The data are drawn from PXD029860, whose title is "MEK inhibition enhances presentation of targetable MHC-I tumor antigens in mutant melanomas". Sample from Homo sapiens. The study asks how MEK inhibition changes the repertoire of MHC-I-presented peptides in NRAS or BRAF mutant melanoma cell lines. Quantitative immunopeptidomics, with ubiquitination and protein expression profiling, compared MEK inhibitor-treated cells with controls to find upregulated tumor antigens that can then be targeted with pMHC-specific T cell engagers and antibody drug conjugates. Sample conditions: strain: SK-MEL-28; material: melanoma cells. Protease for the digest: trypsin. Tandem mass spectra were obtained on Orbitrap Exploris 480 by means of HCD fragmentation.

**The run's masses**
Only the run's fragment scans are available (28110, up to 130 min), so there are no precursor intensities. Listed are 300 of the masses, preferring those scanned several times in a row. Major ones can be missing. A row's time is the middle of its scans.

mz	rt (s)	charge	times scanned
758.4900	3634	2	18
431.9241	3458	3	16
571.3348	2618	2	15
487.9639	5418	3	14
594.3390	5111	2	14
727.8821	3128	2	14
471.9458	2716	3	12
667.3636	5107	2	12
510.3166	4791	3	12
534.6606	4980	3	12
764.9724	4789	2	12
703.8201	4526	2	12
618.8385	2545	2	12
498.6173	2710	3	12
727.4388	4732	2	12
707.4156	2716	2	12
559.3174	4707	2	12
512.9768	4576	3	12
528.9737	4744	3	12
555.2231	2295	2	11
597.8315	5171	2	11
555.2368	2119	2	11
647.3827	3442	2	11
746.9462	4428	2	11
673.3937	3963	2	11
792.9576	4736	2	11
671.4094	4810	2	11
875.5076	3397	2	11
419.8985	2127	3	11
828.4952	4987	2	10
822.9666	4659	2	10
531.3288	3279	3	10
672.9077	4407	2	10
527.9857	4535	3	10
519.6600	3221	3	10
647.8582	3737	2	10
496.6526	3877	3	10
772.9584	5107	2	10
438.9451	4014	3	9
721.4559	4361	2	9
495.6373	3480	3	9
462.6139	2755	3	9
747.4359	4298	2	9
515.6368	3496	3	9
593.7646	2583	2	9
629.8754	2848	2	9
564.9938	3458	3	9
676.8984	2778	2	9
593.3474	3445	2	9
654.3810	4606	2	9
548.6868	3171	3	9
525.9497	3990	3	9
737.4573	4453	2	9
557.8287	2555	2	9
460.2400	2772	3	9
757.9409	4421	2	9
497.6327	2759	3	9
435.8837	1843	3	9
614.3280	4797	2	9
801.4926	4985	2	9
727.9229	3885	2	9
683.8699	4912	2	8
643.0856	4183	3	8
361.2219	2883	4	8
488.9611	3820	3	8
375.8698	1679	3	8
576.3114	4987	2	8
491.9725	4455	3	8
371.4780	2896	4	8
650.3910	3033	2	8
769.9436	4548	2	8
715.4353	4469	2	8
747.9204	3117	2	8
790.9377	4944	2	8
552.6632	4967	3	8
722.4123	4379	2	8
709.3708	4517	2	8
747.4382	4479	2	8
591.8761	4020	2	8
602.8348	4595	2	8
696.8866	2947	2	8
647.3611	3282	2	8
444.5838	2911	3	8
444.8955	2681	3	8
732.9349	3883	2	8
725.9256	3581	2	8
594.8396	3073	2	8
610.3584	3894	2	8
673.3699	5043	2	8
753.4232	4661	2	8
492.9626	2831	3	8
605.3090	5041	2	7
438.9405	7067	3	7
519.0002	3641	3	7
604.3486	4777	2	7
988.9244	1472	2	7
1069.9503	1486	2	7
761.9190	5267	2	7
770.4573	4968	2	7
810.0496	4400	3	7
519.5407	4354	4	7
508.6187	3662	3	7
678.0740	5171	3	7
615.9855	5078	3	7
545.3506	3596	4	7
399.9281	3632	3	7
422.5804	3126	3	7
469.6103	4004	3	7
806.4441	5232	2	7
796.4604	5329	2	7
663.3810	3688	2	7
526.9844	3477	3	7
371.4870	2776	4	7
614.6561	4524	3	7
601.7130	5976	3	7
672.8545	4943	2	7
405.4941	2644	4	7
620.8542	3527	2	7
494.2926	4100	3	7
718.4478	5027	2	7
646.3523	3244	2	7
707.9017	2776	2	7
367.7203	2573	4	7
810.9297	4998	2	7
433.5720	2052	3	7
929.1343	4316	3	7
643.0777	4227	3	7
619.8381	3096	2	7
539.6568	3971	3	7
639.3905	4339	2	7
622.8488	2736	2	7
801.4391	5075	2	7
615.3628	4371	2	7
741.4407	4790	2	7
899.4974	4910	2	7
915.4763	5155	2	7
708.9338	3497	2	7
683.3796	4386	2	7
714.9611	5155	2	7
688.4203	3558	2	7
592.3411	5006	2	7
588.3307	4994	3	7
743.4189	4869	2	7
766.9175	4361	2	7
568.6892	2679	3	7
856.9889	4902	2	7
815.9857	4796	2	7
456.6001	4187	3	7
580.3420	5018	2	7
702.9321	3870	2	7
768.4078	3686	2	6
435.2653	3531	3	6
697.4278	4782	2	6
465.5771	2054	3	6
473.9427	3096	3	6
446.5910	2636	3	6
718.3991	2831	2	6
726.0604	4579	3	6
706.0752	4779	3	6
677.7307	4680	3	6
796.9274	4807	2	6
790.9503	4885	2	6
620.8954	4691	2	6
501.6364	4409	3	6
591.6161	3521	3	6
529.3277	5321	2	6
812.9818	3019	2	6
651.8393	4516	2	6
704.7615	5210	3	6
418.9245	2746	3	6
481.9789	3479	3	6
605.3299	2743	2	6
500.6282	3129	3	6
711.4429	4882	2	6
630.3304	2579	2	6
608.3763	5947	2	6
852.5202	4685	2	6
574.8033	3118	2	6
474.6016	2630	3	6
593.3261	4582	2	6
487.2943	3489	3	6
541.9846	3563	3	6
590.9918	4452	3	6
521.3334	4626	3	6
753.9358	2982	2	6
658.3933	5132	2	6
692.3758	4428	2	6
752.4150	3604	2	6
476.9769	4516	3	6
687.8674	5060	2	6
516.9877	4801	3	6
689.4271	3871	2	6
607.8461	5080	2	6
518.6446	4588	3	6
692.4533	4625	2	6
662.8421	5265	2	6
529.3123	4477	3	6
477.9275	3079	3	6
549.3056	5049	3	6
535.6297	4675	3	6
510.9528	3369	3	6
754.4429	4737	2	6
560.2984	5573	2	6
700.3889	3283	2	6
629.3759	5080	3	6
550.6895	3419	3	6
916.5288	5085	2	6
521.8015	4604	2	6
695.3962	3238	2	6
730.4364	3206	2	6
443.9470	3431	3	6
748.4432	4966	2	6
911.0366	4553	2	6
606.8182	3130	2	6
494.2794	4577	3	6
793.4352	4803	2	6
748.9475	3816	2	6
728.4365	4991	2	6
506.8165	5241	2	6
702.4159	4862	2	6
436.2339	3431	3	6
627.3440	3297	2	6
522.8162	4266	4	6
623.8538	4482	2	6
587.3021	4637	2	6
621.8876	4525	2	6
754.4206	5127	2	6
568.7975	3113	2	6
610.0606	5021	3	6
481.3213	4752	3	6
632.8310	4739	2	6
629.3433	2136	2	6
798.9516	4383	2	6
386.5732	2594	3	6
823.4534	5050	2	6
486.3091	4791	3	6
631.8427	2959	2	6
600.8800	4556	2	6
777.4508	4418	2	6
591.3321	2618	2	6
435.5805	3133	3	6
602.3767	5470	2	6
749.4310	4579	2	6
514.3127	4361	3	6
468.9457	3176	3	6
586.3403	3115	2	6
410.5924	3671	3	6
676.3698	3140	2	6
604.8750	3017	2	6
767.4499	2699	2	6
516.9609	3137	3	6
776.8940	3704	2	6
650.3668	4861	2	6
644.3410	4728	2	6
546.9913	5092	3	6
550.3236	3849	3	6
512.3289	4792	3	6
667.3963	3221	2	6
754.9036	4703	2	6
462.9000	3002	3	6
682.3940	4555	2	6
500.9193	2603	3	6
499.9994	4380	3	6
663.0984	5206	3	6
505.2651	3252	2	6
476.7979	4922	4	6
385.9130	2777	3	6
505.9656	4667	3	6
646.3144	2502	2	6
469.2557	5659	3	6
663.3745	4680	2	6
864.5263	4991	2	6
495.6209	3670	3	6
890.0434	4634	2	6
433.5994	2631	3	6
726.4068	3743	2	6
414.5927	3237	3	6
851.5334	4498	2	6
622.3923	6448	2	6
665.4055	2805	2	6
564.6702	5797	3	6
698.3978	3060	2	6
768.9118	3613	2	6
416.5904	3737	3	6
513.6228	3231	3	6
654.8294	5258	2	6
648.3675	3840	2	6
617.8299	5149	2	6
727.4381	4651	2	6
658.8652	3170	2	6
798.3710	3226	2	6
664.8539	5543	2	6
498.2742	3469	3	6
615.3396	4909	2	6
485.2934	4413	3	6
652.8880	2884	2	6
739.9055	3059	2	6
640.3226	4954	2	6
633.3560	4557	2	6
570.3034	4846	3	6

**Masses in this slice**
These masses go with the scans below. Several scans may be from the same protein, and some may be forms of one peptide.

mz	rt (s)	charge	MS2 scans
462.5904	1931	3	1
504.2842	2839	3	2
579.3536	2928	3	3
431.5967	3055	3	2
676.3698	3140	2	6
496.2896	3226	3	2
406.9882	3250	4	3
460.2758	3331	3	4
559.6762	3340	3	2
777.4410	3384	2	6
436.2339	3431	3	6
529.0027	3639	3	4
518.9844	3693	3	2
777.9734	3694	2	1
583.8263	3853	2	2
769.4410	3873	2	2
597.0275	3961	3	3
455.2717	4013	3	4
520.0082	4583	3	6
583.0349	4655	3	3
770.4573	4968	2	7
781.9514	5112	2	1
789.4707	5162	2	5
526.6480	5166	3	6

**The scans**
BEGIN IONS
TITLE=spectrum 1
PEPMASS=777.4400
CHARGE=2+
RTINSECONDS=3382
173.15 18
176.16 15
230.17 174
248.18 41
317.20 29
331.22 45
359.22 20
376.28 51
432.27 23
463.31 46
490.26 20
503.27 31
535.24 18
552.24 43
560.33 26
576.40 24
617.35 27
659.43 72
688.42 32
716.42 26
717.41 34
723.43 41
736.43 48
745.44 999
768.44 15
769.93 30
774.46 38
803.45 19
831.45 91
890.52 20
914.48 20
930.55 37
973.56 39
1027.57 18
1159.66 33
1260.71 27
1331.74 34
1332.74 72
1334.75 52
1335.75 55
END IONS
Matches:
  (tmt)-TTQGVDM(ox)ISK(tmt) (prob. 99%)
From: Cytoplasmic dynein 1 heavy chain 1 (DYNC1H1, Q14204)
Annotated peaks: 230.17 tag ion | 331.22 b1 | 376.28 y1 | 432.27 b2 | 463.31 y2 | 560.33 b3 | 576.40 y3 | 617.35 b4 | 659.43 y4-CH4SO | 688.42 a5 | 716.42 b5 | 723.43 y4 | 745.44 precursor-CH4SO++ | 768.44 precursor-H2O++ | 774.46 y5-CH4SO | 803.45 a6 | 831.45 b6 | 914.48 b7-CH4SO | 930.55 y7-CH4SO | 1027.57 b8-CH4SO | 1159.66 y9-CH4SO

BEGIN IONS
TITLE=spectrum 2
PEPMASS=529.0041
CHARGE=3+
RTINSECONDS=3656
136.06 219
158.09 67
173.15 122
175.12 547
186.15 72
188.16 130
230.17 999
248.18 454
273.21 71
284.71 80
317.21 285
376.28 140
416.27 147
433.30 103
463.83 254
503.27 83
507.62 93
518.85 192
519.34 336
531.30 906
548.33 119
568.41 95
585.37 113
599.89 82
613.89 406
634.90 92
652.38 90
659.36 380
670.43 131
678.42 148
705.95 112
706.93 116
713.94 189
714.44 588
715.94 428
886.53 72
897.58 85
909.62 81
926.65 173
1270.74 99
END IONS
Matches:
  (tmt)-SVDQPLK(tmt)IAR (prob. 99%)
From: F-actin-capping protein subunit beta (CAPZB, P47756)
Annotated peaks: 158.09 y1-NH3 | 175.12 y1 | 230.17 tag ion | 317.21 b1 | 416.27 b2 | 463.83 y6++ | 519.34 y7-NH3++ | 531.30 b3 | 568.41 internal-PLK(tmt) | 585.37 y8++ | 613.89 b7++ | 634.90 y9++ | 659.36 b4 | 670.43 b8++ | 705.95 b9++ | 909.62 y6-NH3 | 926.65 y6

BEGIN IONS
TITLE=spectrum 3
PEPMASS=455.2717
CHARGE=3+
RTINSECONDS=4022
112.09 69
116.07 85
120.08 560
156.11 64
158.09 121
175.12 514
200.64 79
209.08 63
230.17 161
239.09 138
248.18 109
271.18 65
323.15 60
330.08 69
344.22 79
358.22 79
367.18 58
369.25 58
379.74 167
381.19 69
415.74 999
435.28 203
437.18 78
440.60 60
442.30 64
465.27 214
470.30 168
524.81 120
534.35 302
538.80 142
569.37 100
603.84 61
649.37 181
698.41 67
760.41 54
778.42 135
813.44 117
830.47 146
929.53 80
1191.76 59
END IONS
Matches:
  (tmt)-RTVEDVFLR (prob. 99%)
From: Small ribosomal subunit protein uS3m (MRPS24, Q96EL2)
Annotated peaks: 112.09 imm(R-NH3) | 120.08 imm(F) | 158.09 y1-NH3 | 175.12 y1 | 230.17 tag ion | 271.18 y2-NH3 | 358.22 b4++ | 415.74 b5++ | 435.28 y3 | 465.27 b6++ | 470.30 b2-NH3 | 534.35 y4 | 538.80 b7++ | 569.37 b3-NH3 | 649.37 y5 | 698.41 b4-NH3 | 760.41 y6-H2O | 778.42 y6 | 813.44 b5-NH3 | 830.47 b5 | 929.53 b6

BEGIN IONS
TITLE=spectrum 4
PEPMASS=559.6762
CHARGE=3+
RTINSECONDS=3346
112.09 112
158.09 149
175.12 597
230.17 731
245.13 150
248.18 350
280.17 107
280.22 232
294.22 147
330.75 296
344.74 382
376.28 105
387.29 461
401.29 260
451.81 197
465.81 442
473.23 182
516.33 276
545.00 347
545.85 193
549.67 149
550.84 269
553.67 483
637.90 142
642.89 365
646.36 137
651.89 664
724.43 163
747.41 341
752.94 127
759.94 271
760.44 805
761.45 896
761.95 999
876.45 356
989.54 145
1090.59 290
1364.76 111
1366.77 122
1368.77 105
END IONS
Matches:
  (tmt)-K(tmt)TIETSPSLSR (prob. 99%)
From: Fanconi anemia group I protein (FANCI, Q9NVI1)
Annotated peaks: 112.09 imm(R-NH3) | 158.09 y1-NH3 | 175.12 y1 | 230.17 tag ion | 245.13 y2-NH3 | 280.17 y5++ | 294.22 b1++ | 344.74 b2++ | 401.29 b3++ | 465.81 b4++ | 516.33 b5++ | 550.84 b6-H2O++ | 553.67 precursor-H2O+++ | 642.89 b8-H2O++ | 646.36 y6 | 651.89 b8++ | 747.41 y7 | 876.45 y8 | 989.54 y9 | 1090.59 y10

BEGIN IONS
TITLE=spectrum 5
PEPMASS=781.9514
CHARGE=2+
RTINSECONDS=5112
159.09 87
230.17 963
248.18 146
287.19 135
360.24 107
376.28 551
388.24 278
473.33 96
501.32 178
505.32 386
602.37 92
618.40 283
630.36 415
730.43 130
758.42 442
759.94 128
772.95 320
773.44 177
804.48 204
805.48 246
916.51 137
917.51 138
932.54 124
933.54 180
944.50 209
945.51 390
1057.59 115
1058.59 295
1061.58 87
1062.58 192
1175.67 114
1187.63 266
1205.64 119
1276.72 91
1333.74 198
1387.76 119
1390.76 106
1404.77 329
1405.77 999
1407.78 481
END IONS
Matches:
  (tmt)-GTLEQWIEK(tmt) picked at isotope +1 (prob. 90%)
From: Interferon-induced, double-stranded RNA-activated protein kinase (EIF2AK2, P19525)
Annotated peaks: 159.09 imm(W) | 230.17 tag ion | 287.19 b1 | 360.24 a2 | 376.28 y1 | 388.24 b2 | 473.33 a3 | 501.32 b3 | 505.32 y2 | 602.37 a4 | 618.40 y3 | 630.36 b4 | 730.43 a5 | 758.42 b5 | 804.48 y4 | 805.48 y4 M+1 | 916.51 a6 | 917.51 a6 M+1 | 932.54 y5 | 933.54 y5 M+1 | 944.50 b6 | 945.51 b6 M+1 | 1057.59 b7 | 1058.59 b7 M+1 | 1061.58 y6 | 1062.58 y6 M+1

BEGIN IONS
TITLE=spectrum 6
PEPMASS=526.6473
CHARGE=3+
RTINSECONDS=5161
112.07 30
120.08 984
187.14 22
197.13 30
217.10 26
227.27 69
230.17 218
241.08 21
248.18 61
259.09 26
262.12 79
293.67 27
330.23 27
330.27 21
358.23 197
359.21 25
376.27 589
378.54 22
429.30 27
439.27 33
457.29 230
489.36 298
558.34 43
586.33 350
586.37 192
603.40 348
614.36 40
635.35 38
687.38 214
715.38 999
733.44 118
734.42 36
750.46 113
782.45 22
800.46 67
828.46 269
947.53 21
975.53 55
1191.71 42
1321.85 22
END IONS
Matches:
  (tmt)-QVEEIFNLK(tmt) (prob. 99%)
From: General transcription factor II-I (GTF2I, P78347)
Annotated peaks: 120.08 imm(F) | 230.17 tag ion | 241.08 internal-EE-H2O | 259.09 internal-EE | 262.12 internal-FN | 330.23 a1 | 358.23 b1 | 376.27 y1 | 429.30 a2 | 457.29 b2 | 489.36 y2 | 558.34 a3 | 586.33 b3 | 586.37 y3-NH3 | 603.40 y3 | 687.38 a4 | 715.38 b4 | 733.44 y4-NH3 | 750.46 y4 | 800.46 a5 | 828.46 b5 | 947.53 a6 | 975.53 b6

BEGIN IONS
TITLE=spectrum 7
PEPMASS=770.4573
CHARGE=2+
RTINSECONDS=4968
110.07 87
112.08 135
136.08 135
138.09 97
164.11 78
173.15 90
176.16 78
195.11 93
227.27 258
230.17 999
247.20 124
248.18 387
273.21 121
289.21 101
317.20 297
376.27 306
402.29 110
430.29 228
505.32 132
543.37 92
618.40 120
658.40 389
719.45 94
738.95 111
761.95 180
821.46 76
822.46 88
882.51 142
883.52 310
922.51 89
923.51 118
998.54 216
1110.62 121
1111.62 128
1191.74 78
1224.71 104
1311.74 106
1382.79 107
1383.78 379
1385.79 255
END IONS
Matches:
  (tmt)-SIIDYTLEK(tmt) (prob. 99%)
From: Zinc finger E-box-binding homeobox 2 (ZEB2, O60315)
Annotated peaks: 136.08 imm(Y) | 230.17 tag ion | 289.21 a1 | 317.20 b1 | 376.27 y1 | 402.29 a2 | 430.29 b2 | 505.32 y2 | 543.37 b3 | 618.40 y3 | 658.40 b4 | 719.45 y4 | 821.46 b5 | 882.51 y5 | 922.51 b6 | 1110.62 y7 | 1111.62 y7 M+1

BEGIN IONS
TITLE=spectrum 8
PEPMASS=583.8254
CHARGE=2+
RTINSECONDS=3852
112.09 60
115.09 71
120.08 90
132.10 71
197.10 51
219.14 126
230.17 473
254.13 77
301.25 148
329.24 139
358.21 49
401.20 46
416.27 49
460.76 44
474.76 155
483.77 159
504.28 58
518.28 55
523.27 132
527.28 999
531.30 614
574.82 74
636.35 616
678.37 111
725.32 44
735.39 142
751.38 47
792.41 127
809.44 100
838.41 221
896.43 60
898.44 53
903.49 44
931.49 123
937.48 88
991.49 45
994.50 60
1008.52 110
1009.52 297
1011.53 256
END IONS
Matches:
  (tmt)-VSDFGGRSL (prob. 99%)
From: Replication protein A 70 kDa DNA-binding subunit (RPA1, P27694)
Annotated peaks: 112.09 imm(R-NH3) | 120.08 imm(F) | 132.10 y1 | 219.14 y2 | 230.17 tag ion | 301.25 a1 | 329.24 b1 | 358.21 y3-NH3 | 416.27 b2 | 474.76 b7++ | 518.28 b8++ | 531.30 b3 | 574.82 precursor-H2O++ | 636.35 y6 | 678.37 b4 | 735.39 b5 | 751.38 y7 | 792.41 b6 | 838.41 y8 | 931.49 b7-NH3

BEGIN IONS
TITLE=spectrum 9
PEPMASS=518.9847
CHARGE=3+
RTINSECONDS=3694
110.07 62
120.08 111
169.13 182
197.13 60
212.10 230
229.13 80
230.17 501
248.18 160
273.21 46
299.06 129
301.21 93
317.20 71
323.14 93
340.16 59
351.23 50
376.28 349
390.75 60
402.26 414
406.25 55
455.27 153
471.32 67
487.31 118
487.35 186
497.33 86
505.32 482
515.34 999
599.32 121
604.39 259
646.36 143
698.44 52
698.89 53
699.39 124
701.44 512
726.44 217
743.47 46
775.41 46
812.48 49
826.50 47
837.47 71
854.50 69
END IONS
Matches:
  (tmt)-ATLPNQPVEK(tmt) (prob. 99%)
From: Fanconi anemia group I protein (FANCI, Q9NVI1)
Annotated peaks: 169.13 internal-PV-CO | 197.13 internal-PV | 212.10 internal-PN | 230.17 tag ion | 273.21 a1 | 301.21 b1 | 340.16 internal-PNQ | 351.23 y4++ | 376.28 y1 | 402.26 b2 | 406.25 y5-H2O++ | 487.31 y2-H2O | 487.35 a3 | 497.33 b3-H2O | 505.32 y2 | 515.34 b3 | 604.39 y3 | 698.44 a5 | 701.44 y4 | 726.44 b5 | 812.48 y5-NH3 | 826.50 a6 | 837.47 b6-NH3 | 854.50 b6

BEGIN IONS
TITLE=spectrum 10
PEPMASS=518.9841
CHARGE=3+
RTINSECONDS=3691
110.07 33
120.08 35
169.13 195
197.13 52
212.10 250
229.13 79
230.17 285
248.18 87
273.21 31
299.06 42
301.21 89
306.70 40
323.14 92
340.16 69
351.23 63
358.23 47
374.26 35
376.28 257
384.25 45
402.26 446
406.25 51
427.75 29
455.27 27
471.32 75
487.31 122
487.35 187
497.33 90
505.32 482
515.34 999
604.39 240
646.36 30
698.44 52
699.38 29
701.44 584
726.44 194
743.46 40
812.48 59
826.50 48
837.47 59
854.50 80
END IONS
The same precursor as scan 9 and at about the same time. Shared peaks include that scan's b3, b5, b6, y1, y2, y3, y4 and y4++.
Matches:
  (tmt)-ATLPNQPVEK(tmt) (prob. 99%)
From: Fanconi anemia group I protein (FANCI, Q9NVI1)
Annotated peaks: 169.13 internal-PV-CO | 197.13 internal-PV | 212.10 internal-PN | 230.17 tag ion | 273.21 a1 | 301.21 b1 | 340.16 internal-PNQ | 351.23 y4++ | 374.26 a2 | 376.28 y1 | 384.25 b2-H2O | 402.26 b2 | 406.25 y5-H2O++ | 487.31 y2-H2O | 487.35 a3 | 497.33 b3-H2O | 505.32 y2 | 515.34 b3 | 604.39 y3 | 698.44 a5 | 701.44 y4 | 726.44 b5 | 812.48 y5-NH3 | 826.50 a6 | 837.47 b6-NH3 | 854.50 b6

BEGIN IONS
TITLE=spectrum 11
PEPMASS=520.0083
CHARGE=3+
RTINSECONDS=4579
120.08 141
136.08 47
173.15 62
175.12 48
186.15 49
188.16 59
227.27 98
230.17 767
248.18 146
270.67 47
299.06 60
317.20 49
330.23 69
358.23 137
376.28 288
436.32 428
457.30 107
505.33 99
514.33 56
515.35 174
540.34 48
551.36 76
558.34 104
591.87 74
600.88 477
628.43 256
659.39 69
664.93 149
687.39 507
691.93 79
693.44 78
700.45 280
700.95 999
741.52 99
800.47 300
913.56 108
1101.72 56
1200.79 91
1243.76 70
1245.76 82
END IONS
Matches:
  (tmt)-QVTELLLRK(tmt) (prob. 99%)
From: Poly [ADP-ribose] polymerase tankyrase-1 (TNKS, O95271)
Annotated peaks: 230.17 tag ion | 330.23 a1 | 358.23 b1 | 376.28 y1 | 436.32 y5++ | 457.30 b2 | 514.33 precursor-NH3+++ | 515.35 y2-NH3 | 540.34 b3-H2O | 551.36 y7++ | 558.34 b3 | 591.87 b8++ | 628.43 y3-NH3 | 659.39 a4 | 687.39 b4 | 741.52 y4-NH3 | 800.47 b5 | 913.56 b6 | 1101.72 y7 | 1200.79 y8

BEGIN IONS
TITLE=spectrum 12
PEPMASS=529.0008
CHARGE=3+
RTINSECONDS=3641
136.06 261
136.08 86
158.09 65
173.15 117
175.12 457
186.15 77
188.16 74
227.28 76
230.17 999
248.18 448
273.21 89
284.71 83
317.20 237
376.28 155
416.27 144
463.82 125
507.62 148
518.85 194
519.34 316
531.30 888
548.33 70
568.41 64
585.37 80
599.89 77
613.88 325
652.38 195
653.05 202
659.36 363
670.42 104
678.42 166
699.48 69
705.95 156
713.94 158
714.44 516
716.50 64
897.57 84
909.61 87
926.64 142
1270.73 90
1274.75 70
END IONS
The same precursor as scan 2 and at about the same time. The peaks in common include that scan's b4, b7++, b8++, b9++, y1, y6, y6++ and y8++.
Matches:
  (tmt)-SVDQPLK(tmt)IAR (prob. 99%)
From: F-actin-capping protein subunit beta (CAPZB, P47756)
Annotated peaks: 158.09 y1-NH3 | 175.12 y1 | 230.17 tag ion | 317.20 b1 | 416.27 b2 | 463.82 y6++ | 519.34 y7-NH3++ | 531.30 b3 | 568.41 internal-PLK(tmt) | 585.37 y8++ | 613.88 b7++ | 659.36 b4 | 670.42 b8++ | 699.48 y4-NH3 | 705.95 b9++ | 716.50 y4 | 909.61 y6-NH3 | 926.64 y6

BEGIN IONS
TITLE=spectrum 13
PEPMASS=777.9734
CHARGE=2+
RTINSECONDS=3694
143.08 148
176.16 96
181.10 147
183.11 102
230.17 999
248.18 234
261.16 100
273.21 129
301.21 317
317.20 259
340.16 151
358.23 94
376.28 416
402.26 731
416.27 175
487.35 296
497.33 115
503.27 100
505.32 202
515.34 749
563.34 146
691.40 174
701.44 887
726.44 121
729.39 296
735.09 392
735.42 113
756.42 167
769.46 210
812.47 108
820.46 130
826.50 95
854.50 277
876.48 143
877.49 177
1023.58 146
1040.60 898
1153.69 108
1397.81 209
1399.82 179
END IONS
The same neutral mass as scan 9, at another charge and at about the same time. The peaks in common include that scan's b1, b2, b3, b5, b6, y1, y2 and y4.
Matches:
  (tmt)-ATLPNQPVEK(tmt) (prob. 99%)
From: Fanconi anemia group I protein (FANCI, Q9NVI1)
Annotated peaks: 230.17 tag ion | 273.21 a1 | 301.21 b1 | 340.16 internal-PNQ | 376.28 y1 | 402.26 b2 | 487.35 a3 | 497.33 b3-H2O | 505.32 y2 | 515.34 b3 | 701.44 y4 | 726.44 b5 | 769.46 precursor-NH3++ | 812.47 y5-NH3 | 826.50 a6 | 854.50 b6 | 1023.58 y7-NH3 | 1040.60 y7 | 1153.69 y8

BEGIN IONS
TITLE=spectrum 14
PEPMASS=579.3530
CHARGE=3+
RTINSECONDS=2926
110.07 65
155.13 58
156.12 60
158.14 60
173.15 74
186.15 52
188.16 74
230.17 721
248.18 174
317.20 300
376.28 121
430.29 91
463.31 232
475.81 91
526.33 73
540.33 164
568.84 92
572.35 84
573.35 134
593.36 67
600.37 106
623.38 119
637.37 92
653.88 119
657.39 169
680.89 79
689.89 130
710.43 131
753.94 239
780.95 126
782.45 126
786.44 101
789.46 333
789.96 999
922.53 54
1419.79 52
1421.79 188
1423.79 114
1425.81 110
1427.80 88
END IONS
Matches:
  (tmt)-SLYK(tmt)EGHSK(tmt) (prob. 99%)
From: Chromodomain-helicase-DNA-binding protein 5 (CHD5, Q8TDI0) (or a close relative)
Annotated peaks: 110.07 imm(H) | 230.17 tag ion | 317.20 b1 | 376.28 y1 | 430.29 b2 | 463.31 y2 | 475.81 b4++ | 540.33 b5++ | 568.84 b6++ | 572.35 y6++ | 573.35 precursor-H2O+++ | 593.36 b3 | 600.37 y3 | 637.37 b7++ | 653.88 y7++ | 657.39 y4 | 680.89 b8++ | 710.43 y8++ | 786.44 y5

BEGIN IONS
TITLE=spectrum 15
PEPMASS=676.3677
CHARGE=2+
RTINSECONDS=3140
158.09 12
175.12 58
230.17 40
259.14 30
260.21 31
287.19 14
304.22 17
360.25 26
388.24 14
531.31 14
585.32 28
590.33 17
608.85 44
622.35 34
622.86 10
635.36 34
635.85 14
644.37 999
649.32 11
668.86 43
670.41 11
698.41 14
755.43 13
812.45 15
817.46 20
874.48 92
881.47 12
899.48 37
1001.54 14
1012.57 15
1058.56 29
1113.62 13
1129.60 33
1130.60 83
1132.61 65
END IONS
Matches:
  (tmt)-GTM(ox)NLGGSLTR (prob. 90%)
From: F-actin-capping protein subunit beta (CAPZB, P47756)
Annotated peaks: 158.09 y1-NH3 | 175.12 y1 | 230.17 tag ion | 259.14 y2-NH3 | 287.19 b1 | 360.25 a2 | 388.24 b2 | 585.32 b4-CH4SO | 590.33 y6 | 644.37 precursor-CH4SO++ | 649.32 b4 | 698.41 b5-CH4SO | 755.43 b6-CH4SO | 812.45 b7-CH4SO | 817.46 y8 | 899.48 b8-CH4SO | 1001.54 y10-CH4SO | 1012.57 b9-CH4SO | 1058.56 b9-H2O | 1113.62 b10-CH4SO

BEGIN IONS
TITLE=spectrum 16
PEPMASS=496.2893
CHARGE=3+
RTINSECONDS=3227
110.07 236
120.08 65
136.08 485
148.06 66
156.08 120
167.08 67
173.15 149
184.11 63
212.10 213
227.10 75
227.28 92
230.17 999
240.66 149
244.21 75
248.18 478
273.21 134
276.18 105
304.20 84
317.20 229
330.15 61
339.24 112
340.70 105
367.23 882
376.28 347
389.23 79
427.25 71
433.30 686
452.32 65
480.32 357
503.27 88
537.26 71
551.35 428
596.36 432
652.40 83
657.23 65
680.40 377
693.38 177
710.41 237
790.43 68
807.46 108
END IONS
Matches:
  (tmt)-HIAEPNYGK(tmt) (prob. 99%)
From: Ribonucleoside-diphosphate reductase large subunit (RRM1, P23921)
Annotated peaks: 110.07 imm(H) | 136.08 imm(Y) | 184.11 internal-PN-CO | 212.10 internal-PN | 227.10 internal-EP | 230.17 tag ion | 240.66 b2++ | 276.18 b3++ | 339.24 a1 | 340.70 b4++ | 367.23 b1 | 376.28 y1 | 389.23 b5++ | 433.30 y2 | 452.32 a2 | 480.32 b2 | 551.35 b3 | 596.36 y3 | 652.40 a4 | 680.40 b4 | 693.38 y4-NH3 | 710.41 y4 | 790.43 y5-NH3 | 807.46 y5

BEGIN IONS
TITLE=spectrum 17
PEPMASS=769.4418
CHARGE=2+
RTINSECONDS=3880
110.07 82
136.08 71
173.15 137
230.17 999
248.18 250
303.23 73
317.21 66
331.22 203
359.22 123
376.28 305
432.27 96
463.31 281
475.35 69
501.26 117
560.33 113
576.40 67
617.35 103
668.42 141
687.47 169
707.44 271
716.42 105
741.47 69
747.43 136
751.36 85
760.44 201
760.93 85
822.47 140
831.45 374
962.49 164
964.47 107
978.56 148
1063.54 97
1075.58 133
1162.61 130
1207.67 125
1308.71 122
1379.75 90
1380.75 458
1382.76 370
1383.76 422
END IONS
Compared with scan 1, this peptide measures about 16.00 Da lighter. Recurring here: scan 1's b2, b3, b4, b5, b6, y1, y2 and y3. Moved by the same mass: scan 1's y4 to 707.44.
Matches:
  (tmt)-TTQGVDMISK(tmt) (prob. 99%)
From: Cytoplasmic dynein 1 heavy chain 1 (DYNC1H1, Q14204)
Annotated peaks: 230.17 tag ion | 303.23 a1 | 331.22 b1 | 376.28 y1 | 432.27 b2 | 463.31 y2 | 560.33 b3 | 576.40 y3 | 617.35 b4 | 707.44 y4 | 716.42 b5 | 760.44 precursor-H2O++ | 760.93 precursor-NH3++ | 822.47 y5 | 831.45 b6 | 962.49 b7 | 978.56 y7 | 1075.58 b8 | 1162.61 b9 | 1207.67 y9

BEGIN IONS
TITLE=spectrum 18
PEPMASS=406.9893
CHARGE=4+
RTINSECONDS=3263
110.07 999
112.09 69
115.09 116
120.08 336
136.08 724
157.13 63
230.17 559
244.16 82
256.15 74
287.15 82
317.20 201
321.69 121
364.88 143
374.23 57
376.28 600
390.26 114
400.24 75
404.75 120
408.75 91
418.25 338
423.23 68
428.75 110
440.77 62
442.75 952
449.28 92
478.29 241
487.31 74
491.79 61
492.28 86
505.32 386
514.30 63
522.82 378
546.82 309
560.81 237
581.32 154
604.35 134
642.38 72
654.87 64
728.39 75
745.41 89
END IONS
Matches:
  (tmt)-STYFRVHEK(tmt) (prob. 99%)
From: Zinc finger protein 627 (ZNF627, Q7L945)
Annotated peaks: 110.07 imm(H) | 112.09 imm(R-NH3) | 120.08 imm(F) | 136.08 imm(Y) | 230.17 tag ion | 244.16 y2-H2O++ | 317.20 b1 | 321.69 y3++ | 376.28 y1 | 390.26 a2 | 400.24 b2-H2O | 418.25 b2 | 440.77 y5-NH3++ | 442.75 b5++ | 449.28 y5++ | 487.31 y2-H2O | 492.28 b6++ | 505.32 y2 | 514.30 y6-NH3++ | 522.82 y6++ | 560.81 b7++ | 581.32 b3 | 604.35 y7++ | 642.38 y3 | 654.87 y8++ | 728.39 b4

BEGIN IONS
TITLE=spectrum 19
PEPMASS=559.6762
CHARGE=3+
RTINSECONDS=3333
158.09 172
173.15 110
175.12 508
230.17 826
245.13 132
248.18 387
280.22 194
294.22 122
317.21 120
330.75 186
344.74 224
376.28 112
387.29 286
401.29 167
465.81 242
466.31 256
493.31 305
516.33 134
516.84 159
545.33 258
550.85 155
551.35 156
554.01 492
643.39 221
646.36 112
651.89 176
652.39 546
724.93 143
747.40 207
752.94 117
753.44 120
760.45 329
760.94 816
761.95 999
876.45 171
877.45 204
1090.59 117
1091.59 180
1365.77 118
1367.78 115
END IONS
The same precursor as scan 4 and at about the same time. Shared peaks include that scan's b4++, b5++, b8++, y1, y6, y7, y8 and y10.
Matches:
  (tmt)-K(tmt)TIETSPSLSR (prob. 99%)
From: Fanconi anemia group I protein (FANCI, Q9NVI1)
Annotated peaks: 158.09 y1-NH3 | 175.12 y1 | 230.17 tag ion | 245.13 y2-NH3 | 294.22 b1++ | 344.74 b2++ | 401.29 b3++ | 465.81 b4++ | 466.31 b4++ M+1 | 516.33 b5++ | 516.84 b5++ M+1 | 550.85 b6-H2O++ | 551.35 b6-H2O++ M+1 | 646.36 y6 | 651.89 b8++ | 747.40 y7 | 876.45 y8 | 1090.59 y10

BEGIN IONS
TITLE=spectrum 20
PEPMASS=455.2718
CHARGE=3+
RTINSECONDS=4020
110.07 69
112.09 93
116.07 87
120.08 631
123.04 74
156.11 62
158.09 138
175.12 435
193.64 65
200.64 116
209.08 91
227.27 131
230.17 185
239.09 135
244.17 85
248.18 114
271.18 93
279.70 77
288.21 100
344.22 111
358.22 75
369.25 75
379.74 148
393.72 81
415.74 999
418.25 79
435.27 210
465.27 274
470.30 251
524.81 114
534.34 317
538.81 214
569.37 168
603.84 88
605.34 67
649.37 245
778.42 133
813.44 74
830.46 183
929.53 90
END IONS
The same precursor as scan 3 and at about the same time. Recurring here: that scan's b6, b6++, b7++, y1, y3, y4, y5 and y6.
Matches:
  (tmt)-RTVEDVFLR (prob. 99%)
From: Small ribosomal subunit protein uS3m (MRPS24, Q96EL2)
Annotated peaks: 112.09 imm(R-NH3) | 120.08 imm(F) | 158.09 y1-NH3 | 175.12 y1 | 193.64 b1++ | 230.17 tag ion | 244.17 b2++ | 271.18 y2-NH3 | 288.21 y2 | 358.22 b4++ | 415.74 b5++ | 418.25 y3-NH3 | 435.27 y3 | 465.27 b6++ | 470.30 b2-NH3 | 534.34 y4 | 538.81 b7++ | 569.37 b3-NH3 | 649.37 y5 | 778.42 y6 | 813.44 b5-NH3 | 830.46 b5 | 929.53 b6

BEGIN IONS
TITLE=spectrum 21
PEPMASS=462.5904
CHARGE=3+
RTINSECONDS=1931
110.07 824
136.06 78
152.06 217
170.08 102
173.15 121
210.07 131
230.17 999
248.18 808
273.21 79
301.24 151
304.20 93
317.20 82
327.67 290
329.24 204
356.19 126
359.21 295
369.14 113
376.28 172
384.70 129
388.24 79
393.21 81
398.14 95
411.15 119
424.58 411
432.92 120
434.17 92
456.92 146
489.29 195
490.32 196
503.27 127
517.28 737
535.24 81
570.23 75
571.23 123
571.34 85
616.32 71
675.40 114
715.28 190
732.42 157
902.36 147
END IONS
Matches:
  (tmt)-ASEHGGQNK(tmt) (prob. 98%)
From: Fanconi anemia group I protein (FANCI, Q9NVI1)
Annotated peaks: 110.07 imm(H) | 230.17 tag ion | 273.21 a1 | 327.67 b4++ | 356.19 b5++ | 376.28 y1 | 384.70 b6++ | 388.24 b2 | 456.92 precursor-NH3+++ | 489.29 a3 | 490.32 y2 | 517.28 b3 | 675.40 y4 | 732.42 y5

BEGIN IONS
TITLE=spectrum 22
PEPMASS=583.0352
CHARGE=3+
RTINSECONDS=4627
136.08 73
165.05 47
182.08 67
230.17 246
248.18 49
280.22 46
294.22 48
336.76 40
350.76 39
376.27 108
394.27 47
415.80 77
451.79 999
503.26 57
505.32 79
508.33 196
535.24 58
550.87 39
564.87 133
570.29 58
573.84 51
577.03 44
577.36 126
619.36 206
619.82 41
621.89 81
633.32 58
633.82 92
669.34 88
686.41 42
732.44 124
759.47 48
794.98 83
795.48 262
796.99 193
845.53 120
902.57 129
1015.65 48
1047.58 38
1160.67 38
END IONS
Matches:
  (tmt)-K(tmt)LSDILNEK(tmt) (prob. 99%)
From: Fanconi anemia group I protein (FANCI, Q9NVI1)
Annotated peaks: 230.17 tag ion | 294.22 b1++ | 350.76 b2++ | 376.27 y1 | 394.27 b3++ | 451.79 b4++ | 505.32 y2 | 508.33 b5++ | 564.87 b6++ | 577.03 precursor-H2O+++ | 577.36 precursor-NH3+++ | 619.36 y3 | 621.89 b7++ | 686.41 b8++ | 732.44 y4 | 845.53 y5 | 902.57 b4 | 1015.65 b5 | 1047.58 y7 | 1160.67 y8

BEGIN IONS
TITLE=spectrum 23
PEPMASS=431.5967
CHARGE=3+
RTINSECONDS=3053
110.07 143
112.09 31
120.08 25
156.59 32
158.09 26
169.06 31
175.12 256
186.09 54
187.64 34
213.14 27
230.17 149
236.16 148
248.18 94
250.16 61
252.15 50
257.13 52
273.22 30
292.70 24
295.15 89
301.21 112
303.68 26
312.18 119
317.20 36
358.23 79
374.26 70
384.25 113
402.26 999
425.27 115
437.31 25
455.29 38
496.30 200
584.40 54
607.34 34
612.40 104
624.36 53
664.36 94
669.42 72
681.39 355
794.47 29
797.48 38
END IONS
Matches:
  (tmt)-ATPIGQAIHR (prob. 99%)
From: Cytoplasmic dynein 1 heavy chain 1 (DYNC1H1, Q14204)
Annotated peaks: 110.07 imm(H) | 112.09 imm(R-NH3) | 156.59 y2++ | 158.09 y1-NH3 | 175.12 y1 | 186.09 internal-GQ | 213.14 y3++ | 230.17 tag ion | 257.13 internal-GQA | 273.22 a1 | 295.15 y2-NH3 | 301.21 b1 | 312.18 y2 | 374.26 a2 | 384.25 b2-H2O | 402.26 b2 | 425.27 y3 | 496.30 y4 | 584.40 a4 | 607.34 y5-NH3 | 612.40 b4 | 624.36 y5 | 664.36 y6-NH3 | 669.42 b5 | 681.39 y6 | 794.47 y7 | 797.48 b6

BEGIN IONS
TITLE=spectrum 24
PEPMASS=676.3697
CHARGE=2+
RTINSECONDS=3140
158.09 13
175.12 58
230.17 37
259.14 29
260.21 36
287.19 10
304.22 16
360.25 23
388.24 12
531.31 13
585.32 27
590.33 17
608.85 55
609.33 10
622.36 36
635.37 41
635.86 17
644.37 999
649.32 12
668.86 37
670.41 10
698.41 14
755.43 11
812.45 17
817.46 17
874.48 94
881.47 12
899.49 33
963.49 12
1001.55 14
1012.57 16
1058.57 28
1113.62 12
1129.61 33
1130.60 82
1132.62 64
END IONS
The same precursor as scan 15 and at about the same time. Recurring here: that scan's b1, b2, b4, y1, y6 and y8.
Matches:
  (tmt)-GTM(ox)NLGGSLTR (prob. 90%)
From: F-actin-capping protein subunit beta (CAPZB, P47756)
Annotated peaks: 158.09 y1-NH3 | 175.12 y1 | 230.17 tag ion | 259.14 y2-NH3 | 287.19 b1 | 360.25 a2 | 388.24 b2 | 585.32 b4-CH4SO | 590.33 y6 | 644.37 precursor-CH4SO++ | 649.32 b4 | 698.41 b5-CH4SO | 755.43 b6-CH4SO | 812.45 b7-CH4SO | 817.46 y8 | 899.49 b8-CH4SO | 963.49 b8 | 1001.55 y10-CH4SO | 1012.57 b9-CH4SO | 1058.57 b9-H2O | 1113.62 b10-CH4SO

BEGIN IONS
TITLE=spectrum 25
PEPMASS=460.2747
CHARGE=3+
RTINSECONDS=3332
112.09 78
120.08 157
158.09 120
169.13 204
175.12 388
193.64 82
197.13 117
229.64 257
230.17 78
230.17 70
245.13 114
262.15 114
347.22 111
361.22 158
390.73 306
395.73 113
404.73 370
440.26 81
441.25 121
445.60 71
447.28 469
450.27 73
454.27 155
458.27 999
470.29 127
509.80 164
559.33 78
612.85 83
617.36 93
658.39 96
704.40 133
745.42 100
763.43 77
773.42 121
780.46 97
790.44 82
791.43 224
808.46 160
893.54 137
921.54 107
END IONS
Matches:
  (tmt)-RTFSSIPVSR (prob. 99%)
From: Cytoplasmic dynein 1 heavy chain 1 (DYNC1H1, Q14204)
Annotated peaks: 112.09 imm(R-NH3) | 120.08 imm(F) | 158.09 y1-NH3 | 169.13 internal-PV-CO | 175.12 y1 | 193.64 b1++ | 197.13 internal-PV | 229.64 y4++ | 230.17 tag ion | 245.13 y2-NH3 | 262.15 y2 | 361.22 y3 | 395.73 b5-H2O++ | 404.73 b5++ | 440.26 y4-H2O | 441.25 y4-NH3 | 454.27 precursor-H2O+++ | 458.27 y4 | 470.29 b2-NH3 | 509.80 b7++ | 559.33 b8++ | 617.36 b3-NH3 | 658.39 y6 | 704.40 b4-NH3 | 745.42 y7 | 780.46 a5 | 790.44 b5-H2O | 791.43 b5-NH3 | 808.46 b5 | 893.54 a6 | 921.54 b6

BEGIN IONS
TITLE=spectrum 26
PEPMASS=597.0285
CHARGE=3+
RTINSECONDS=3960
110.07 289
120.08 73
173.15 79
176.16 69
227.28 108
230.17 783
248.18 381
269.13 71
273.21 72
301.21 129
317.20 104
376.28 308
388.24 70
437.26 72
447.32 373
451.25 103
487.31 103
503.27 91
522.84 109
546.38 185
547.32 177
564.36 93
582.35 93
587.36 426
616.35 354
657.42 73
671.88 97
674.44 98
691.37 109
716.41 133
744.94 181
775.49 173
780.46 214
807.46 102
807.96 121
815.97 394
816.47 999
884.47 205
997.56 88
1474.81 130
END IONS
Matches:
  (tmt)-ASVEERITQVAK(tmt) (prob. 99%)
From: Chromodomain-helicase-DNA-binding protein 5 (CHD5, Q8TDI0) (or a close relative)
Annotated peaks: 230.17 tag ion | 273.21 a1 | 301.21 b1 | 376.28 y1 | 388.24 b2 | 447.32 y2 | 451.25 b6++ | 487.31 b3 | 522.84 y7++ | 546.38 y3 | 587.36 y8++ | 616.35 b4 | 657.42 y4-NH3 | 671.88 b10++ | 674.44 y4 | 744.94 y11++ | 775.49 y5 | 884.47 b6-NH3 | 997.56 b7-NH3

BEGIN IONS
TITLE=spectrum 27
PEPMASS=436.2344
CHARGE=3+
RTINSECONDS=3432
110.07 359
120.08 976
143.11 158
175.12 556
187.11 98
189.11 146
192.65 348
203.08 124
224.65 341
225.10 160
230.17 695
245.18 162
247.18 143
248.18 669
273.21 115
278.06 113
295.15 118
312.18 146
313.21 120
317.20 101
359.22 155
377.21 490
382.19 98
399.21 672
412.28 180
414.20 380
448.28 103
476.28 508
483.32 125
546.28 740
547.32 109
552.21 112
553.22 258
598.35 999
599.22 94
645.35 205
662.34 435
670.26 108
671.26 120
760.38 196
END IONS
Matches:
  (tmt)-M(ox)VADVFSHR (prob. 99%)
From: Ubiquitin carboxyl-terminal hydrolase 11 (USP11, P51784)
Annotated peaks: 110.07 imm(H) | 120.08 imm(F) | 175.12 y1 | 225.10 internal-SH | 230.17 tag ion | 295.15 y2-NH3 | 312.18 y2 | 377.21 b1 | 382.19 y3-NH3 | 399.21 y3 | 412.28 b2-CH4SO | 448.28 a2 | 476.28 b2 | 483.32 b3-CH4SO | 546.28 y4 | 547.32 b3 | 598.35 b4-CH4SO | 645.35 y5 | 662.34 b4 | 760.38 y6

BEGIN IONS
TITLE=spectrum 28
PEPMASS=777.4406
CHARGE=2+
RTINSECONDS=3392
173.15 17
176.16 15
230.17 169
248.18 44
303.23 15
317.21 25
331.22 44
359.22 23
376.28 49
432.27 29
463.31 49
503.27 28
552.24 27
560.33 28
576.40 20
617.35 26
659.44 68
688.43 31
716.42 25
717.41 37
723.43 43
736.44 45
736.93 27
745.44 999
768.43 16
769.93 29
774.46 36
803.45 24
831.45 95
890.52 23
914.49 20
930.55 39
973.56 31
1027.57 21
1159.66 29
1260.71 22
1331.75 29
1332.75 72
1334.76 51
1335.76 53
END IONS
The same precursor as scan 1 and at about the same time. Shared peaks include scan 1's b3, b4, b5, b6, y1, y2, y3 and y4.
Matches:
  (tmt)-TTQGVDM(ox)ISK(tmt) (prob. 99%)
From: Cytoplasmic dynein 1 heavy chain 1 (DYNC1H1, Q14204)
Annotated peaks: 230.17 tag ion | 303.23 a1 | 331.22 b1 | 376.28 y1 | 432.27 b2 | 463.31 y2 | 560.33 b3 | 576.40 y3 | 617.35 b4 | 659.44 y4-CH4SO | 688.43 a5 | 716.42 b5 | 723.43 y4 | 745.44 precursor-CH4SO++ | 768.43 precursor-H2O++ | 774.46 y5-CH4SO | 803.45 a6 | 831.45 b6 | 914.49 b7-CH4SO | 930.55 y7-CH4SO | 1027.57 b8-CH4SO | 1159.66 y9-CH4SO

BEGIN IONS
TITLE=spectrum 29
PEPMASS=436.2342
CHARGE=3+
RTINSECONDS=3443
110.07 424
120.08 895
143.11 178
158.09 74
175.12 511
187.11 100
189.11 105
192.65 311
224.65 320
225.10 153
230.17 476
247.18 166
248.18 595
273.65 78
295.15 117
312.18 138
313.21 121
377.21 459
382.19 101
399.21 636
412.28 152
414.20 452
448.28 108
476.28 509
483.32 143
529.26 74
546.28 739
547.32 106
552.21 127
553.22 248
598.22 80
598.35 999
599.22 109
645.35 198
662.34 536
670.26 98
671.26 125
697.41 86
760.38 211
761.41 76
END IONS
The same precursor as scan 27 and at about the same time. Recurring here: that scan's b3, b4, y1, y2, y3, y4, y5 and y6.
Matches:
  (tmt)-M(ox)VADVFSHR (prob. 99%)
From: Ubiquitin carboxyl-terminal hydrolase 11 (USP11, P51784)
Annotated peaks: 110.07 imm(H) | 120.08 imm(F) | 158.09 y1-NH3 | 175.12 y1 | 225.10 internal-SH | 230.17 tag ion | 273.65 y4++ | 295.15 y2-NH3 | 312.18 y2 | 377.21 b1 | 382.19 y3-NH3 | 399.21 y3 | 412.28 b2-CH4SO | 448.28 a2 | 476.28 b2 | 483.32 b3-CH4SO | 529.26 y4-NH3 | 546.28 y4 | 547.32 b3 | 598.35 b4-CH4SO | 645.35 y5 | 662.34 b4 | 697.41 b5-CH4SO | 760.38 y6 | 761.41 b5

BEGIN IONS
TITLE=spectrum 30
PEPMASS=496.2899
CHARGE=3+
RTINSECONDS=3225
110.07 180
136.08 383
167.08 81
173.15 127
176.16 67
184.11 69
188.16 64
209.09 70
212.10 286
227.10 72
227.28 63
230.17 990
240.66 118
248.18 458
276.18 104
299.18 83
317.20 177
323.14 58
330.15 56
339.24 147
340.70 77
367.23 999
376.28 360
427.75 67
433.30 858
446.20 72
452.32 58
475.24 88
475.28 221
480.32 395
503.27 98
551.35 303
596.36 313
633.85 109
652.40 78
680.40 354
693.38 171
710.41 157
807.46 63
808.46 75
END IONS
The same precursor as scan 16 and at about the same time. Recurring here: scan 16's b3++, b4, b4++, y1, y2, y3, y4 and y5.
Matches:
  (tmt)-HIAEPNYGK(tmt) (prob. 99%)
From: Ribonucleoside-diphosphate reductase large subunit (RRM1, P23921)
Annotated peaks: 110.07 imm(H) | 136.08 imm(Y) | 184.11 internal-PN-CO | 209.09 internal-EP-H2O | 212.10 internal-PN | 227.10 internal-EP | 230.17 tag ion | 240.66 b2++ | 276.18 b3++ | 339.24 a1 | 340.70 b4++ | 367.23 b1 | 376.28 y1 | 433.30 y2 | 452.32 a2 | 480.32 b2 | 551.35 b3 | 596.36 y3 | 652.40 a4 | 680.40 b4 | 693.38 y4-NH3 | 710.41 y4 | 807.46 y5

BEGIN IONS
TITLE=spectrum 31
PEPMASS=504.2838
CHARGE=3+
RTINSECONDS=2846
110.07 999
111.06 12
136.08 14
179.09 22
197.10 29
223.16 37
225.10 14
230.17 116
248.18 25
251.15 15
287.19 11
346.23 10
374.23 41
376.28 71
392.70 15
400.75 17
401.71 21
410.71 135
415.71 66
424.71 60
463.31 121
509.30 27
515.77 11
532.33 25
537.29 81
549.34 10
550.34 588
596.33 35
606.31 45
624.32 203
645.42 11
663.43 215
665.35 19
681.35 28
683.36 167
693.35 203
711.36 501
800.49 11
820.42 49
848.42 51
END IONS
Matches:
  (tmt)-GSYSSHISSK(tmt) (prob. 99%)
From: Zinc finger E-box-binding homeobox 2 (ZEB2, O60315) (or a close relative)
Annotated peaks: 110.07 imm(H) | 136.08 imm(Y) | 197.10 internal-SH-CO | 223.16 y2-H2O++ | 225.10 internal-SH | 230.17 tag ion | 251.15 internal-HI | 287.19 b1 | 346.23 a2 | 374.23 b2 | 376.28 y1 | 400.75 y5++ | 415.71 b6-H2O++ | 424.71 b6++ | 463.31 y2 | 509.30 a3 | 515.77 b8-H2O++ | 532.33 y3-H2O | 537.29 b3 | 550.34 y3 | 596.33 a4 | 606.31 b4-H2O | 624.32 b4 | 645.42 y4-H2O | 663.43 y4 | 683.36 a5 | 693.35 b5-H2O | 711.36 b5 | 800.49 y5 | 820.42 a6 | 848.42 b6

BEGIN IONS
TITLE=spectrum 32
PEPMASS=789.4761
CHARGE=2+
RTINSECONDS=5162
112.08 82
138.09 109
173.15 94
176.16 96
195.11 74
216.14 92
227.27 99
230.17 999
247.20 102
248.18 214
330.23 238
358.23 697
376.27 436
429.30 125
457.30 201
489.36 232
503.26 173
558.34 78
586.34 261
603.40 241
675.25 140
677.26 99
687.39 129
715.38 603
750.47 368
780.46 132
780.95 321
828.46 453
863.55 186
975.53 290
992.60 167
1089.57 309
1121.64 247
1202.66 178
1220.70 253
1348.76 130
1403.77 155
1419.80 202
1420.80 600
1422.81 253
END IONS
Same neutral mass as scan 6, at another charge and at about the same time. Shared peaks include that scan's b3, b4, b5, b6, y1, y2, y3 and y4.
Matches:
  (tmt)-QVEEIFNLK(tmt) (prob. 99%)
From: General transcription factor II-I (GTF2I, P78347)
Annotated peaks: 230.17 tag ion | 330.23 a1 | 358.23 b1 | 376.27 y1 | 429.30 a2 | 457.30 b2 | 489.36 y2 | 558.34 a3 | 586.34 b3 | 603.40 y3 | 687.39 a4 | 715.38 b4 | 750.47 y4 | 780.46 precursor-H2O++ | 780.95 precursor-NH3++ | 828.46 b5 | 863.55 y5 | 975.53 b6 | 992.60 y6 | 1089.57 b7 | 1121.64 y7 | 1202.66 b8 | 1220.70 y8

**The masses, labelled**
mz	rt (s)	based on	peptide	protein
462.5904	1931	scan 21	(tmt)-ASEHGGQNK(tmt)	FANCI
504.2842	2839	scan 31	(tmt)-GSYSSHISSK(tmt)	ZEB2 (or a close relative)
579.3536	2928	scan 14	(tmt)-SLYK(tmt)EGHSK(tmt)	CHD5 (or a close relative)
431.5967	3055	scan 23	(tmt)-ATPIGQAIHR	DYNC1H1
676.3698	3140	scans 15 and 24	(tmt)-GTM(ox)NLGGSLTR	CAPZB
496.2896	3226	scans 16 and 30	(tmt)-HIAEPNYGK(tmt)	RRM1
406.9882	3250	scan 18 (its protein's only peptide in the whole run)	(tmt)-STYFRVHEK(tmt)	ZNF627 (rests on one peptide)
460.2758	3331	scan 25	(tmt)-RTFSSIPVSR	DYNC1H1
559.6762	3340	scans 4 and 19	(tmt)-K(tmt)TIETSPSLSR	FANCI
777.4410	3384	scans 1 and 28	(tmt)-TTQGVDM(ox)ISK(tmt)	DYNC1H1
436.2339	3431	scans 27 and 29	(tmt)-M(ox)VADVFSHR	USP11
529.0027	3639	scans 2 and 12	(tmt)-SVDQPLK(tmt)IAR	CAPZB
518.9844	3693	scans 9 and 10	(tmt)-ATLPNQPVEK(tmt)	FANCI
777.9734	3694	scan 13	(tmt)-ATLPNQPVEK(tmt)	FANCI
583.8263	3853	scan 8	(tmt)-VSDFGGRSL	RPA1
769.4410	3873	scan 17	(tmt)-TTQGVDMISK(tmt)	DYNC1H1
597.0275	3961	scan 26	(tmt)-ASVEERITQVAK(tmt)	CHD5 (or a close relative)
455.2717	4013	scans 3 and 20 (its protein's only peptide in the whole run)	(tmt)-RTVEDVFLR	MRPS24 (rests on one peptide)
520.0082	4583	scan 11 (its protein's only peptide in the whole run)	(tmt)-QVTELLLRK(tmt)	TNKS (rests on one peptide)
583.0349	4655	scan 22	(tmt)-K(tmt)LSDILNEK(tmt)	FANCI
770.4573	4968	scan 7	(tmt)-SIIDYTLEK(tmt)	ZEB2
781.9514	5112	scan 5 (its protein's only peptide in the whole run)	(tmt)-GTLEQWIEK(tmt) picked at isotope +1	EIF2AK2 (rests on one peptide)
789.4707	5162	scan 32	(tmt)-QVEEIFNLK(tmt)	GTF2I
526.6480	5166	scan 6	(tmt)-QVEEIFNLK(tmt)	GTF2I

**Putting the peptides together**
- Scans 1, 17, 23, 25 and 28: 3 peptides of Cytoplasmic dynein 1 heavy chain 1 (DYNC1H1, Q14204). These scans cover residues 3980-3989, 4159-4168 and 4333-4342 of its 4646 residues.
- Scans 2, 12, 15 and 24: 2 peptides of F-actin-capping protein subunit beta (CAPZB, P47756). These scans cover residues 42-51 and 185-195 of its 272 residues.
- Scans 4, 9, 10, 13, 19, 21 and 22: 4 peptides of Fanconi anemia group I protein (FANCI, Q9NVI1). These scans cover residues 402-412, 780-788, 1123-1132 and 1311-1319 of its 1328 residues.
- Scans 7 and 31: 2 peptides of Zinc finger E-box-binding homeobox 2 (ZEB2, O60315). These scans cover residues 323-332 and 524-532 of its 1214 residues. 1 of the peptides could also come from a close relative.
- Scans 14 and 26: 2 peptides of Chromodomain-helicase-DNA-binding protein 5 (CHD5, Q8TDI0). These scans cover residues 741-749 and 1152-1163 of its 1954 residues. Each could also come from a close relative.